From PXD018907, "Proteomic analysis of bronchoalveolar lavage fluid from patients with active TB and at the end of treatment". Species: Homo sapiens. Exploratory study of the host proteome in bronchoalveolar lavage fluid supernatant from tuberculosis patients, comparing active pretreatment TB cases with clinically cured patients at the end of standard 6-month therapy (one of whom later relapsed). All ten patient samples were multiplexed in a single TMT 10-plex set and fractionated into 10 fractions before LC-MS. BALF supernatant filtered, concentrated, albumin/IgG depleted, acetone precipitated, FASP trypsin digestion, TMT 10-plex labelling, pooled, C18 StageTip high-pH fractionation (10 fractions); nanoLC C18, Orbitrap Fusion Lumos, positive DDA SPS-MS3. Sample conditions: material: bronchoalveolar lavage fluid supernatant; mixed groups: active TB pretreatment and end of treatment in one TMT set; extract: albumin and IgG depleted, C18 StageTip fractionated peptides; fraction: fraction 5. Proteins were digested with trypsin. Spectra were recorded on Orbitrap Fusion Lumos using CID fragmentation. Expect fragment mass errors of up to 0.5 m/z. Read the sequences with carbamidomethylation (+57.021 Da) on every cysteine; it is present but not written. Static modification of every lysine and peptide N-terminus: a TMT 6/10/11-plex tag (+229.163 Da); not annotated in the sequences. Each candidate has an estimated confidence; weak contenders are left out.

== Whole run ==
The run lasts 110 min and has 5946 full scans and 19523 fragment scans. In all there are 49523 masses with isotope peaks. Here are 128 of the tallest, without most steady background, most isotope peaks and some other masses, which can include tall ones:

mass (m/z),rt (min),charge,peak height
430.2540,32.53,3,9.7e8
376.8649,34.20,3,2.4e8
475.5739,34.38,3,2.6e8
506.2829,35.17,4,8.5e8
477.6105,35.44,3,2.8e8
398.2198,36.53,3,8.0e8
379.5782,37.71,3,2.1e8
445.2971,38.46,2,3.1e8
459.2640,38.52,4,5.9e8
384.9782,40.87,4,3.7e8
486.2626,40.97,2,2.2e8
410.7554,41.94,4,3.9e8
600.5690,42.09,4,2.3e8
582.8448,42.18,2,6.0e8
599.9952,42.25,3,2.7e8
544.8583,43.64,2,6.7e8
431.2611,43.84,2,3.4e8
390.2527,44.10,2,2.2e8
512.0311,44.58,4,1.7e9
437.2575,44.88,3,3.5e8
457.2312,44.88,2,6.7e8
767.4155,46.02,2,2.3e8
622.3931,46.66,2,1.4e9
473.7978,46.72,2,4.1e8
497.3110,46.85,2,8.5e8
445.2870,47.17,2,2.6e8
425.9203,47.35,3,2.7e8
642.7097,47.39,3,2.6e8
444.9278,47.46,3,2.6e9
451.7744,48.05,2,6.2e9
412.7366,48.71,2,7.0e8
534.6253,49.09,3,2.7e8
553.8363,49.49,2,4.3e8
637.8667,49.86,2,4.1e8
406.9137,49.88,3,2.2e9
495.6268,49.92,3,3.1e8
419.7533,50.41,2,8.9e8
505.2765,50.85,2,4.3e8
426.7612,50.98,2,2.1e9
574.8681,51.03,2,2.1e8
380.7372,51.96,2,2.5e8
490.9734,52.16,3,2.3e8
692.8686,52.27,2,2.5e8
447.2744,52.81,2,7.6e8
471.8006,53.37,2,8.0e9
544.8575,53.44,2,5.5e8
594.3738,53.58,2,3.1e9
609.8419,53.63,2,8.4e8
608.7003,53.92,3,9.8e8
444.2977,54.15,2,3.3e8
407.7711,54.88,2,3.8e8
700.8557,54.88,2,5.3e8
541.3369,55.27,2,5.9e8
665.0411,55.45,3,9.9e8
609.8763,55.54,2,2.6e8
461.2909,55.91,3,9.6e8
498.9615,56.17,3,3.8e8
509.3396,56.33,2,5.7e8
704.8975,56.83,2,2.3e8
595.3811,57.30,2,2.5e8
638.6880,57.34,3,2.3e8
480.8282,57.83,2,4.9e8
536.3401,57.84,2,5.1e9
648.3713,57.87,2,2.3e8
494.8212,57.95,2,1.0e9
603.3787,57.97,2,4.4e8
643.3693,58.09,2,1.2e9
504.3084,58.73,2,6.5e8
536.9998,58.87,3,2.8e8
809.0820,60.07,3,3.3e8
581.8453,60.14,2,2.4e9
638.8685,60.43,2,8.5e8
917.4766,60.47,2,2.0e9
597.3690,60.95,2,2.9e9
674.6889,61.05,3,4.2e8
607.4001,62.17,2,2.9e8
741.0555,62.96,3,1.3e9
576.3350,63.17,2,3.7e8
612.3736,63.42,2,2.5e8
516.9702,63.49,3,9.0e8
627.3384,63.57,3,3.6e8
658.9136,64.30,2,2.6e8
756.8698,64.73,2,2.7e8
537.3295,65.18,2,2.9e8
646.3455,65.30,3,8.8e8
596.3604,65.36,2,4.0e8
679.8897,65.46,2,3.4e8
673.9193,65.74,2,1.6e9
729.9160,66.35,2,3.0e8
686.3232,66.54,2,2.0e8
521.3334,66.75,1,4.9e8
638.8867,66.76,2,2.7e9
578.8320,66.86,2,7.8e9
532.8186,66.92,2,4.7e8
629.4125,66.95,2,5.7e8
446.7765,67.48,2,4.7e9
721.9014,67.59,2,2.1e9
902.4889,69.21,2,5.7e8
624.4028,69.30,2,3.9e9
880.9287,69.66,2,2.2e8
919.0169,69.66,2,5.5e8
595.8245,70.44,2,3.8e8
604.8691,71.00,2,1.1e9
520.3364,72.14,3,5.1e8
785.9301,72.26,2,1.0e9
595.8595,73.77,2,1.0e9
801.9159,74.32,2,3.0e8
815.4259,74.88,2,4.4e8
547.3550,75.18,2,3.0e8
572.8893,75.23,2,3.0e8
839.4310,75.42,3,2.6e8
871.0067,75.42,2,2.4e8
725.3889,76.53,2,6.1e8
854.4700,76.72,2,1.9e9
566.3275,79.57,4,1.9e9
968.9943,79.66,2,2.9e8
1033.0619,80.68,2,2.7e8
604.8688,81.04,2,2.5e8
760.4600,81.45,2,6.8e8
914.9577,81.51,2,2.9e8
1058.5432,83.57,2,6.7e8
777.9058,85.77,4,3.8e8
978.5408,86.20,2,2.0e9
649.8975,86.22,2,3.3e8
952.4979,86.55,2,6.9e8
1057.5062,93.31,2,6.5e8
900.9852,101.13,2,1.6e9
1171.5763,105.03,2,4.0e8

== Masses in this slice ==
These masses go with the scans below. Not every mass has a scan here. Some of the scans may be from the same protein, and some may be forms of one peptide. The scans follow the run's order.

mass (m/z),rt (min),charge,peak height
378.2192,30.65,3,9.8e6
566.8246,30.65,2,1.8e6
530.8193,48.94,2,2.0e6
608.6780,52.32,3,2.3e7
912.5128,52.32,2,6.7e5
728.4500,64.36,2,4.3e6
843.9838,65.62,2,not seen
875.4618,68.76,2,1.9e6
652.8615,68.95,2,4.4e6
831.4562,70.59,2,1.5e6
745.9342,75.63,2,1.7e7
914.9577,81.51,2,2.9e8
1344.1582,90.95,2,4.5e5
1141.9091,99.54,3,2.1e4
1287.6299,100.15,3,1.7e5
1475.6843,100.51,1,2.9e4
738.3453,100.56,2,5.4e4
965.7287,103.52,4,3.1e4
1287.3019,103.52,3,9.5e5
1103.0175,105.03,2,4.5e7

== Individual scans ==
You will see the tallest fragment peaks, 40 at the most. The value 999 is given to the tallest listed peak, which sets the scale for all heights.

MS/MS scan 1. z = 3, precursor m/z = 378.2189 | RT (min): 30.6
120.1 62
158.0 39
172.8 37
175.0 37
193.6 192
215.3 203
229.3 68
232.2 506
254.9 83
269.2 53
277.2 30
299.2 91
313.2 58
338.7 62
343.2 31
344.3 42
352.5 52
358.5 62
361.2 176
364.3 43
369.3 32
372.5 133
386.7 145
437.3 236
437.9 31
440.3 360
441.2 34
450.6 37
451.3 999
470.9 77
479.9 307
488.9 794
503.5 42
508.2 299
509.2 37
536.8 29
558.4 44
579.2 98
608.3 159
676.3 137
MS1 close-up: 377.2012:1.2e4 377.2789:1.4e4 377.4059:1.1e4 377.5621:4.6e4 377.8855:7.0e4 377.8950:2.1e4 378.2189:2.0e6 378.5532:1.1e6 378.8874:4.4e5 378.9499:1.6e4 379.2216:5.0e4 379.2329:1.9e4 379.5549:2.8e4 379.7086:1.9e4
Best candidate: RAPAFEGR
Conf.: 99%
Runners-up: none
From: Polymeric immunoglobulin receptor (PIGR, P01833)
Ions assigned: 175.0 is y1, 232.2 is y2, 361.2 is y3, 508.2 is y4, 254.9 is y4^2+, 579.2 is y5, 676.3 is y6, 338.7 is y6^2+, 193.6 is b1^2+, 229.3 is b2^2+, 313.2 is b4^2+, 386.7 is b5^2+, 451.3 is b6^2+, 479.9 is b7^2+, 158.0 is y1-NH3, 343.2 is y3-H2O, 440.3 is b2-NH3, 608.3 is b4-NH3, 372.5 is precursor-H2O^3+, 120.1 is immonium F, 441.2 is b2-NH3 M+1, 509.2 is y4 M+1

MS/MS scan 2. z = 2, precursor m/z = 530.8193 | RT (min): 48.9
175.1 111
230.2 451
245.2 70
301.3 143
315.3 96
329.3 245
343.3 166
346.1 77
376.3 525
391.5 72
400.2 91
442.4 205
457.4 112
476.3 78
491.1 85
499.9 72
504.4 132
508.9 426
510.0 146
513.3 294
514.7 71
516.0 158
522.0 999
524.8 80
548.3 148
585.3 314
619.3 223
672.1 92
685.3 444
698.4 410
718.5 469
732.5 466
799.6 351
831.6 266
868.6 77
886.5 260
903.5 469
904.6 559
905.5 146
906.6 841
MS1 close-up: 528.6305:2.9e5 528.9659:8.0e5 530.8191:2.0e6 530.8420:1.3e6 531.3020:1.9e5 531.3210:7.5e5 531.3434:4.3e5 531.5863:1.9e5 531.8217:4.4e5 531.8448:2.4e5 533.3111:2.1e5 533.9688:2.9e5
Best candidate: LNQLTSR
Conf.: 99%
Runners-up: none
From: Polymeric immunoglobulin receptor (PIGR, P01833)
Ions assigned: 175.1 is y1, 476.3 is y4, 718.5 is y6, 343.3 is b1, 457.4 is b2, 585.3 is b3, 698.4 is b4, 799.6 is b5, 886.5 is b6, 245.2 is y2-NH3, 346.1 is y3-NH3, 868.6 is b6-H2O, 315.3 is a1, 522.0 is precursor-H2O^2+

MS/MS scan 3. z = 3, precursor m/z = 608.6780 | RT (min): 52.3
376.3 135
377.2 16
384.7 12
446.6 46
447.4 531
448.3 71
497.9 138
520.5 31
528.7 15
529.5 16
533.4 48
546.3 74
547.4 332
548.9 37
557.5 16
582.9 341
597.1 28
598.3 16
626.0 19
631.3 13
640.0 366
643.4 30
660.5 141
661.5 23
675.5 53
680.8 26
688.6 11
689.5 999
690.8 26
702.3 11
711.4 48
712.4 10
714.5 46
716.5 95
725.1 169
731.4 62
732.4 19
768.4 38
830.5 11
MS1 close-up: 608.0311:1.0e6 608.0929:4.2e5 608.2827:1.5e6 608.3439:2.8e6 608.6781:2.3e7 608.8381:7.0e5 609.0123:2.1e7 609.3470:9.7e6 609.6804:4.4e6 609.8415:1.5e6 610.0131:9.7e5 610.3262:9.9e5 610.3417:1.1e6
Best candidate: HCALGPEVANVAK
Conf.: 99%
Runners-up: none
From: Polymeric immunoglobulin receptor (PIGR, P01833)
Ions assigned: 376.3 is y1, 447.4 is y2, 546.3 is y3, 660.5 is y4, 731.4 is y5, 830.5 is y6, 711.4 is b4, 768.4 is b5, 497.9 is b7^2+, 547.4 is b8^2+, 582.9 is b9^2+, 640.0 is b10^2+, 689.5 is b11^2+, 725.1 is b12^2+, 643.4 is y4-NH3, 714.5 is y5-NH3, 377.2 is y1 M+1, 448.3 is y2 M+1, 661.5 is y4 M+1, 712.4 is b4 M+1, 732.4 is y5 M+1

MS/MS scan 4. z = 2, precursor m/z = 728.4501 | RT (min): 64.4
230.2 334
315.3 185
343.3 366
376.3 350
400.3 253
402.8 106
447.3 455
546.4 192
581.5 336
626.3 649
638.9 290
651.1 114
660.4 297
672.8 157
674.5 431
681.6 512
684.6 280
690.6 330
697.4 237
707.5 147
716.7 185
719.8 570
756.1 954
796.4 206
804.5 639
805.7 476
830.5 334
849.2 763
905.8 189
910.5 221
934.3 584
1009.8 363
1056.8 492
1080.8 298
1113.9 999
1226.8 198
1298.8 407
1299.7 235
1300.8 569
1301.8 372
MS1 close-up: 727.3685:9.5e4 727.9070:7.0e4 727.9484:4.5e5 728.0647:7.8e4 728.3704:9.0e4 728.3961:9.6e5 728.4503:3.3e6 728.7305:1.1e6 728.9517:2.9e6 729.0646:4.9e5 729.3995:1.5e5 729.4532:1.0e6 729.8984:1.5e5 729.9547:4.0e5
Compared with scan 3, this peptide measures about 368.13 Da lighter. Shared peaks include that scan's y1, y2, y3, y4 and y6. Shifted by that mass: that scan's b4 to 343.3 (b1 here), b5 to 400.3 (b2 here).
Best candidate: LGPEVANVAK
Conf.: 99%
Runners-up: none
From: Polymeric immunoglobulin receptor (PIGR, P01833)
Ions assigned: 376.3 is y1, 447.3 is y2, 546.4 is y3, 660.4 is y4, 830.5 is y6, 1056.8 is y8, 1113.9 is y9, 343.3 is b1, 400.3 is b2, 626.3 is b4, 796.4 is b6, 910.5 is b7, 1009.8 is b8, 1080.8 is b9, 707.5 is b5-H2O, 315.3 is a1, 697.4 is a5, 719.8 is precursor-H2O^2+

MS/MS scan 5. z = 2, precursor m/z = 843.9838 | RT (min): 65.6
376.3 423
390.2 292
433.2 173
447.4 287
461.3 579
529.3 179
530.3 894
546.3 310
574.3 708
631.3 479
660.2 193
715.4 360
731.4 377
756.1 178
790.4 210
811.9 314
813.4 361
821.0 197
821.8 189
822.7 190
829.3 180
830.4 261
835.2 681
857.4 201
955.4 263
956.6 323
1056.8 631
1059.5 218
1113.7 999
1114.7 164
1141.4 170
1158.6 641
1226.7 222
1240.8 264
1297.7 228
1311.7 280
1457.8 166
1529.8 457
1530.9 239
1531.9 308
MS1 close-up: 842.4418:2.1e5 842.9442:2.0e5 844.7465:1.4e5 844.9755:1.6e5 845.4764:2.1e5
Against scan 3, the neutral mass is about 137.06 Da lighter. The peaks in common include scan 3's y1, y2, y4, y5 and y6. Shifted by that mass: that scan's b4 to 574.3 (b3 here), b5 to 631.3 (b4 here).
Best candidate: CALGPEVANVAK
Conf.: 99%
Runners-up: none
From: Polymeric immunoglobulin receptor (PIGR, P01833)
Ions assigned: 376.3 is y1, 447.4 is y2, 660.2 is y4, 731.4 is y5, 830.4 is y6, 1056.8 is y8, 1113.7 is y9, 1226.7 is y10, 1297.7 is y11, 390.2 is b1, 461.3 is b2, 574.3 is b3, 631.3 is b4, 857.4 is b6, 956.6 is b7, 1141.4 is b9, 1240.8 is b10, 1311.7 is b11, 433.2 is a2, 529.3 is y3-NH3 or y8^2+, 546.3 is y3 or a3, 835.2 is precursor-H2O^2+, 1114.7 is y9 M+1

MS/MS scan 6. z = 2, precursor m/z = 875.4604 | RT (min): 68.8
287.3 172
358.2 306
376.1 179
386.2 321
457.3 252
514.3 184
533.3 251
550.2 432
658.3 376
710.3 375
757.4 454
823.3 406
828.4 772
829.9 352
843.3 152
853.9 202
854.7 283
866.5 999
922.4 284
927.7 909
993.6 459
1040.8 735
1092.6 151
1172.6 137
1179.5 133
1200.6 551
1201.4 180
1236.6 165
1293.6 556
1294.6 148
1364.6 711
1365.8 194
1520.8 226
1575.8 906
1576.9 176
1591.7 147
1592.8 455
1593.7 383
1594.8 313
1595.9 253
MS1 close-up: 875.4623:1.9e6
Best candidate: GVAGGSVAVLCPYN[+0.9840]R
Conf.: 98%
Runners-up: none
From: Polymeric immunoglobulin receptor (PIGR, P01833)
Ions assigned: 550.2 is y4, 710.3 is y5, 823.3 is y6, 922.4 is y7, 993.6 is y8, 1092.6 is y9, 1179.5 is y10, 1236.6 is y11, 1293.6 is y12, 1364.6 is y13, 287.3 is b1, 386.2 is b2, 457.3 is b3, 514.3 is b4, 658.3 is b6, 757.4 is b7, 828.4 is b8, 1040.8 is b10, 1200.6 is b11, 1575.8 is b14, 533.3 is y4-NH3, 358.2 is a2, 1172.6 is a11, 866.5 is precursor-H2O^2+, 1201.4 is b11 M+1, 1294.6 is y12 M+1, 1365.8 is y13 M+1, 1576.9 is b14 M+1

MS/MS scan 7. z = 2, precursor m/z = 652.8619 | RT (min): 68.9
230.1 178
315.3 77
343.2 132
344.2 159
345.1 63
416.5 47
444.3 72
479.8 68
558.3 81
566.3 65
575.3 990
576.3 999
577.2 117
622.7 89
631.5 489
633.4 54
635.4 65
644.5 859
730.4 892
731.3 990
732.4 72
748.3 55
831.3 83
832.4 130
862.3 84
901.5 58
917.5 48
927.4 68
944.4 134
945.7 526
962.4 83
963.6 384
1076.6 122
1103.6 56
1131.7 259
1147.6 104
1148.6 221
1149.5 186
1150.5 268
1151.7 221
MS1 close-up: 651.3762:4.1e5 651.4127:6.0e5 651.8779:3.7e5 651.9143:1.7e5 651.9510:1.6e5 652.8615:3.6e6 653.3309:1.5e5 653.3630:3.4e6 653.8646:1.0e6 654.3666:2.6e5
Best candidate: LTNGDTLWR
Conf.: 99%
Runners-up: none
From: Polymeric immunoglobulin receptor (PIGR, P01833)
Ions assigned: 575.3 is y4, 962.4 is y8, 343.2 is b1, 444.3 is b2, 558.3 is b3, 730.4 is b5, 831.3 is b6, 344.2 is y2-NH3, 927.4 is b7-NH3, 315.3 is a1, 944.4 is b7 or y8-H2O

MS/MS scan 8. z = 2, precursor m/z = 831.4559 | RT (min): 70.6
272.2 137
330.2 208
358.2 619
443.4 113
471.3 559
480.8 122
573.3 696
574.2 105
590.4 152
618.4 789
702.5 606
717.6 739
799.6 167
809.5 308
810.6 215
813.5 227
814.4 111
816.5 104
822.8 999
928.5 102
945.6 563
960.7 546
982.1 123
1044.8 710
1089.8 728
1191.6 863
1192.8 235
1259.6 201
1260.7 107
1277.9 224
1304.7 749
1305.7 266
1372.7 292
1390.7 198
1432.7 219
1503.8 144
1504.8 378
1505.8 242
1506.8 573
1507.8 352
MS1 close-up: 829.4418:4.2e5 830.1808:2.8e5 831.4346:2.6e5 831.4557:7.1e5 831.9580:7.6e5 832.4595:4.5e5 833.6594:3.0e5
Best candidate: QLFVNEESTIPR
Conf.: 99%
Runners-up: none
From: Polymeric immunoglobulin receptor (PIGR, P01833)
Ions assigned: 272.2 is y2, 573.3 is y5, 702.5 is y6, 945.6 is y8, 1044.8 is y9, 1191.6 is y10, 1304.7 is y11, 358.2 is b1, 471.3 is b2, 618.4 is b3, 717.6 is b4, 960.7 is b6, 1089.8 is b7, 1277.9 is b9, 1390.7 is b10, 928.5 is y8-NH3, 1259.6 is b9-H2O, 1372.7 is b10-H2O, 330.2 is a1, 443.4 is a2, 590.4 is a3, 813.5 is b5-H2O or y7-H2O, 822.8 is precursor-H2O^2+, 574.2 is y5 M+1, 1192.8 is y10 M+1, 1305.7 is y11 M+1

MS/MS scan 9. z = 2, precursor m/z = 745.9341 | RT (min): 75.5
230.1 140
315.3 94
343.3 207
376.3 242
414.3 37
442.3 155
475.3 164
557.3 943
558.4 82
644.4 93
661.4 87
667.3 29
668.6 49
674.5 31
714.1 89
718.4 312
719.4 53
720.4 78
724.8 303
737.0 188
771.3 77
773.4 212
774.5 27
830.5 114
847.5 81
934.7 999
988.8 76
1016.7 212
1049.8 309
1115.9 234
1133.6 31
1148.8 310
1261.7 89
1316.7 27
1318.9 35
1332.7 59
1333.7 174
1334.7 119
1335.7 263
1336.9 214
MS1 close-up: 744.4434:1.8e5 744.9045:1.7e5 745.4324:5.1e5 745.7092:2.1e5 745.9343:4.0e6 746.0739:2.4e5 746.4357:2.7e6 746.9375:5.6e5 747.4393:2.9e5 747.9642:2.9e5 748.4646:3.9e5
Best candidate: LVDSEGWVK
Conf.: 99%
Runners-up: none
From: Polymeric immunoglobulin receptor (PIGR, P01833)
Ions assigned: 376.3 is y1, 475.3 is y2, 661.4 is y3, 718.4 is y4, 847.5 is y5, 934.7 is y6, 1049.8 is y7, 1148.8 is y8, 343.3 is b1, 442.3 is b2, 557.3 is b3, 644.4 is b4, 773.4 is b5, 830.5 is b6, 315.3 is a1, 414.3 is a2, 737.0 is precursor-H2O^2+, 558.4 is b3 M+1, 719.4 is y4 M+1, 774.5 is b5 M+1

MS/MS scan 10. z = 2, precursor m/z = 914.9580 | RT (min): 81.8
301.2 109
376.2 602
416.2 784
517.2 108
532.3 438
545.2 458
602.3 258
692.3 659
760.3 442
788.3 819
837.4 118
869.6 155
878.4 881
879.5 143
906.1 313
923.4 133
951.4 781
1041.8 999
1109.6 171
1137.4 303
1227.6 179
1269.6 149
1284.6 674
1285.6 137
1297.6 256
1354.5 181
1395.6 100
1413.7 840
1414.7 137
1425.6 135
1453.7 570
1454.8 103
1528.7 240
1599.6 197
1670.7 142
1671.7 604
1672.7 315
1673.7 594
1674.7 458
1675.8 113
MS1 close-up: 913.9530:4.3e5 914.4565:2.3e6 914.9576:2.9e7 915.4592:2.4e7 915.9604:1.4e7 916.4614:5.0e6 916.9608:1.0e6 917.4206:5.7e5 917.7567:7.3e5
Best candidate: ADEGWYWCGVK
Conf.: 99%
Runners-up: none
From: Polymeric immunoglobulin receptor (PIGR, P01833)
Ions assigned: 376.2 is y1, 532.3 is y3, 692.3 is y4, 878.4 is y5, 1227.6 is y7, 1284.6 is y8, 1413.7 is y9, 1528.7 is y10, 301.2 is b1, 416.2 is b2, 545.2 is b3, 602.3 is b4, 788.3 is b5, 951.4 is b6, 1137.4 is b7, 1297.6 is b8, 1354.5 is b9, 1453.7 is b10, 1395.6 is y9-H2O, 517.2 is a3, 923.4 is a6, 1109.6 is a7, 1269.6 is a8, 1425.6 is a10, 906.1 is precursor-H2O^2+, 879.5 is y5 M+1, 1285.6 is y8 M+1, 1414.7 is y9 M+1, 1454.8 is b10 M+1

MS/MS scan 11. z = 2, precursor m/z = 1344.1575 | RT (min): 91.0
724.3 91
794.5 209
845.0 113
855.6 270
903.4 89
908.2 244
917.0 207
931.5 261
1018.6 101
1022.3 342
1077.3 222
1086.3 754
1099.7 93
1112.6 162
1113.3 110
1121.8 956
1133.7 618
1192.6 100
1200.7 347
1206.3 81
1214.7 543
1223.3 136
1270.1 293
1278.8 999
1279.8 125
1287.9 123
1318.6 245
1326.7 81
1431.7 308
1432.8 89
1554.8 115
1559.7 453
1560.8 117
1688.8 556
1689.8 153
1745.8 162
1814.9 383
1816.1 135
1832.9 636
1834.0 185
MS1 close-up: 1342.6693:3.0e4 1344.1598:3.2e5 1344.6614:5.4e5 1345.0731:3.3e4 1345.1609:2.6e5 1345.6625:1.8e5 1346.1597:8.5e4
Best candidate: YLCGAHSDGQLQEGSPIQAWQL
Conf.: 99%
Runners-up: none
From: Polymeric immunoglobulin receptor (PIGR, P01833)
Ions assigned: 855.6 is y7, 1554.8 is y14, 794.5 is b5, 931.5 is b6, 1018.6 is b7, 1133.7 is b8, 1318.6 is b10, 1431.7 is b11, 1559.7 is b12, 1688.8 is b13, 845.0 is b13^2+, 1745.8 is b14, 1832.9 is b15, 917.0 is b15^2+, 1022.3 is b17^2+, 1086.3 is b18^2+, 1121.8 is b19^2+, 1214.7 is b20^2+, 1278.8 is b21^2+, 1814.9 is b15-H2O, 903.4 is a6, 1432.8 is b11 M+1, 1560.8 is b12 M+1, 1689.8 is b13 M+1, 1834.0 is b15 M+1

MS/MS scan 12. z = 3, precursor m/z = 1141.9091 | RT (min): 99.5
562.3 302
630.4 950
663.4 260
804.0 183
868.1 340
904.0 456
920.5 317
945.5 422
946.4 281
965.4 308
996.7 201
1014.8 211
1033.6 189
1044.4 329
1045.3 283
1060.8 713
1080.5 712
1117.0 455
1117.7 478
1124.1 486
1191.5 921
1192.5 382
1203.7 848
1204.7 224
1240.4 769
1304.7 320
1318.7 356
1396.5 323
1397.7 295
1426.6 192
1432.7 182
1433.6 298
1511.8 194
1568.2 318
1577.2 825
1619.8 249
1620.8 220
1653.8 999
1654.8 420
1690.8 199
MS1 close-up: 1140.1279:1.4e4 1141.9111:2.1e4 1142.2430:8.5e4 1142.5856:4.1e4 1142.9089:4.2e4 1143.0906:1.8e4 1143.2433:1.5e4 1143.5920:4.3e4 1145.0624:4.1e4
Compared with scan 8, the neutral mass is about 1761.81 Da heavier. Shared peaks include that scan's y8, y9, y10 and y11.
Best candidate: GAHSDGQLQEGSPIQAWQLFVNEESTIPR
Conf.: 90%
Runners-up: none
From: Polymeric immunoglobulin receptor (PIGR, P01833)
Ions assigned: 945.5 is y8, 1044.4 is y9, 1191.5 is y10, 1304.7 is y11, 1432.7 is y12, 1014.8 is y17^2+, 562.3 is b9^2+, 1396.5 is b12, 804.0 is b14^2+, 868.1 is b15^2+, 996.7 is b17^2+, 1060.8 is b18^2+, 1117.0 is b19^2+, 1240.4 is b21^2+, 1426.6 is b24^2+, 1577.2 is b27^2+, 946.4 is y8 M+1, 1192.5 is y10 M+1, 1397.7 is b12 M+1

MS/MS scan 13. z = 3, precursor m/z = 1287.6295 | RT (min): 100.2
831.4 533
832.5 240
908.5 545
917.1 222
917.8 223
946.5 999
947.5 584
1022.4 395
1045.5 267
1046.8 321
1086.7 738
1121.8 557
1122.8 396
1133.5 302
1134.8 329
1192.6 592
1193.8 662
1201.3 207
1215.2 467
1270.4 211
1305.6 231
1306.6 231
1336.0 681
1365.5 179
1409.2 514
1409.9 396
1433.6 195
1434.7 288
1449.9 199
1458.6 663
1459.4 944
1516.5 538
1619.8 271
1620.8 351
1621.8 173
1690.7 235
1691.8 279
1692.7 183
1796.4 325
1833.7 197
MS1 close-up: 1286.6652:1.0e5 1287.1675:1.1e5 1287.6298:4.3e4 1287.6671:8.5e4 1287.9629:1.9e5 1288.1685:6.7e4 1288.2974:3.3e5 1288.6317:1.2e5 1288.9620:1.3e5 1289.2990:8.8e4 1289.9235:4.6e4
Against scan 11, this peptide measures about 1173.57 Da heavier. Shared peaks include scan 11's b8, b15^2+, b17^2+ and b19^2+.
Best candidate: YLCGAHSDGQLQEGSPIQAWQLFVN[+0.9840]EESTIPR
Conf.: 80%
Runners-up: none of these (20%)
From: Polymeric immunoglobulin receptor (PIGR, P01833), if the peptide is right
Ions assigned: 831.4 is y7, 946.5 is y8, 1045.5 is y9, 1192.6 is y10, 1305.6 is y11, 1433.6 is y12, 1619.8 is y13, 1690.7 is y14, 1336.0 is y23^2+, 1133.5 is b8, 917.1 is b15^2+, 1022.4 is b17^2+, 1121.8 is b19^2+, 1458.6 is b24^2+, 832.5 is y7 M+1, 947.5 is y8 M+1, 1306.6 is y11 M+1, 1691.8 is y14 M+1

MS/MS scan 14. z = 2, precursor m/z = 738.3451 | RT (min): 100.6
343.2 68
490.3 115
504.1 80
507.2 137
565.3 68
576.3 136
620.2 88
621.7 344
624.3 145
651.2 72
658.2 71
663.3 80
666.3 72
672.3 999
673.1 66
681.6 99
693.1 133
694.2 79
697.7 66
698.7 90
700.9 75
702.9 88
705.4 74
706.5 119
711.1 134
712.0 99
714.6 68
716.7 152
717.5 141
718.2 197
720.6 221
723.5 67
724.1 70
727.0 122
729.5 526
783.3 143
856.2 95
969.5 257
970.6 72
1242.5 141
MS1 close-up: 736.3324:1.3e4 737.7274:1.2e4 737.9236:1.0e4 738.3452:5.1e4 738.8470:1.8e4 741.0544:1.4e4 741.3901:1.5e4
Best candidate: DAGFYWCLTN
Conf.: 90%
Runners-up: none
From: Polymeric immunoglobulin receptor (PIGR, P01833)
Ions assigned: 507.2 is y4, 693.1 is y5, 856.2 is y6, 620.2 is b4, 783.3 is b5, 969.5 is b6, 1242.5 is b8, 729.5 is precursor-H2O^2+, 970.6 is b6 M+1

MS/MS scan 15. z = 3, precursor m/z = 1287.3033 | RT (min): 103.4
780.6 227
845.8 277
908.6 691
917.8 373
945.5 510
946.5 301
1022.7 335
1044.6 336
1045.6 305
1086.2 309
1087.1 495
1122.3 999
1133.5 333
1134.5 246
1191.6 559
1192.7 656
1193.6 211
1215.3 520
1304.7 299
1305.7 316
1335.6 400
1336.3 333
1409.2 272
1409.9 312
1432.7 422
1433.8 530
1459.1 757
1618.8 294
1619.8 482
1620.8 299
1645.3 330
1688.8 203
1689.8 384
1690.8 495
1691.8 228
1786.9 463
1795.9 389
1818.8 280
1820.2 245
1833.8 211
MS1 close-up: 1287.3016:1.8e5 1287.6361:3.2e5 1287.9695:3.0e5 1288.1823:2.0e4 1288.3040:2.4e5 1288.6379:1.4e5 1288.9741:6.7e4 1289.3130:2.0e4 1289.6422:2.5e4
Compared with scan 12, the neutral mass is about 436.18 Da heavier. Recurring here: scan 12's y8, y9, y10, y11 and y12. Shifted by that mass, divided by the ion's charge: that scan's b9^2+ to 780.6 (b12^2+ here), b15^2+ to 1086.2 (b18^2+ here).
Best candidate: YLCGAHSDGQLQEGSPIQAWQLFVNEESTIPR
Conf.: 90%
Runners-up: none
From: Polymeric immunoglobulin receptor (PIGR, P01833)
Ions assigned: 945.5 is y8, 1044.6 is y9, 1191.6 is y10, 1304.7 is y11, 1432.7 is y12, 1618.8 is y13, 1689.8 is y14, 845.8 is y14^2+, 1215.3 is y21^2+, 1133.5 is b8, 780.6 is b12^2+, 1688.8 is b13, 1086.2 is b18^2+, 1335.6 is y23^2+ or b22^2+, 946.5 is y8 M+1, 1134.5 is b8 M+1, 1690.8 is y14 M+1

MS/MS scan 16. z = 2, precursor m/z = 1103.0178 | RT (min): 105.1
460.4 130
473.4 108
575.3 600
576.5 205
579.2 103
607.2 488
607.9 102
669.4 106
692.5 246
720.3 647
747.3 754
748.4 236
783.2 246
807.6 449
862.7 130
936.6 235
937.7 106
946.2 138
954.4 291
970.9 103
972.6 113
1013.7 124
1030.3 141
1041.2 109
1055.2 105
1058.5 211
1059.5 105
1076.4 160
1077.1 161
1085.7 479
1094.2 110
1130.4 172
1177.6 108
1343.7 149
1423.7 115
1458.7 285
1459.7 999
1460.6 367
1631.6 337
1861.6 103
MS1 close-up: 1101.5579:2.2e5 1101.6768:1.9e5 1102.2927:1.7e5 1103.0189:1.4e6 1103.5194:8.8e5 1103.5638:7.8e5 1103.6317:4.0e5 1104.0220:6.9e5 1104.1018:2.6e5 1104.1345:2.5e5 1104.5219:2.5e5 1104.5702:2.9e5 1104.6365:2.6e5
Best candidate: DAGFYWCLTN[+0.9840]GDTLWR
Conf.: 80%
Runners-up: none of these (20%)
From: Polymeric immunoglobulin receptor (PIGR, P01833), if the peptide is right
Ions assigned: 575.3 is y4, 747.3 is y6, 1076.4 is y9, 473.4 is b3, 783.2 is b5, 1343.7 is b9, 1458.7 is b10, 1058.5 is y9-H2O, 1094.2 is precursor-H2O^2+, 576.5 is y4 M+1, 748.4 is y6 M+1, 1059.5 is y9-H2O M+1

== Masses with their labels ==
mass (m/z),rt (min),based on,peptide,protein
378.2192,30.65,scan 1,RAPAFEGR,PIGR
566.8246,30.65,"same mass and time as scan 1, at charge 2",RAPAFEGR,PIGR
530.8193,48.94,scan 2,LNQLTSR,PIGR
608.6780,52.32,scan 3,HCALGPEVANVAK,PIGR
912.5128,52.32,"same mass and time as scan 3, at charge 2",HCALGPEVANVAK,PIGR
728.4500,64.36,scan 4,LGPEVANVAK,PIGR
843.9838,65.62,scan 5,CALGPEVANVAK,PIGR
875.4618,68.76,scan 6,GVAGGSVAVLCPYN[+0.9840]R,PIGR
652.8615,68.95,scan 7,LTNGDTLWR,PIGR
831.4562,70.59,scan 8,QLFVNEESTIPR,PIGR
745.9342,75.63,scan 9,LVDSEGWVK,PIGR
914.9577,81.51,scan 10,ADEGWYWCGVK,PIGR
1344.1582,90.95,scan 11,YLCGAHSDGQLQEGSPIQAWQL,PIGR
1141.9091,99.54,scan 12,GAHSDGQLQEGSPIQAWQLFVNEESTIPR,PIGR
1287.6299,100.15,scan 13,YLCGAHSDGQLQEGSPIQAWQLFVN[+0.9840]EESTIPR (uncertain),"PIGR, if the peptide is right"
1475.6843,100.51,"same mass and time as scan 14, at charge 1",DAGFYWCLTN,PIGR
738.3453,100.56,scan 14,DAGFYWCLTN,PIGR
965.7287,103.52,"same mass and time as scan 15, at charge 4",YLCGAHSDGQLQEGSPIQAWQLFVNEESTIPR,PIGR
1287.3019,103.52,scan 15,YLCGAHSDGQLQEGSPIQAWQLFVNEESTIPR,PIGR
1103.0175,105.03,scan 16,DAGFYWCLTN[+0.9840]GDTLWR (uncertain),"PIGR, if the peptide is right"

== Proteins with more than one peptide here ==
- Scans 1, 2, 3, 4, 5, 6, 7, 8, 9, 10, 11, 12, 14 and 15: 14 peptides of Polymeric immunoglobulin receptor (PIGR, P01833). These scans cover residues 256-268, 289-296, 323-354, 361-375, 398-406, 428-450 and 537-547 of its 764 residues. Scans 13 and 16 may belong here too.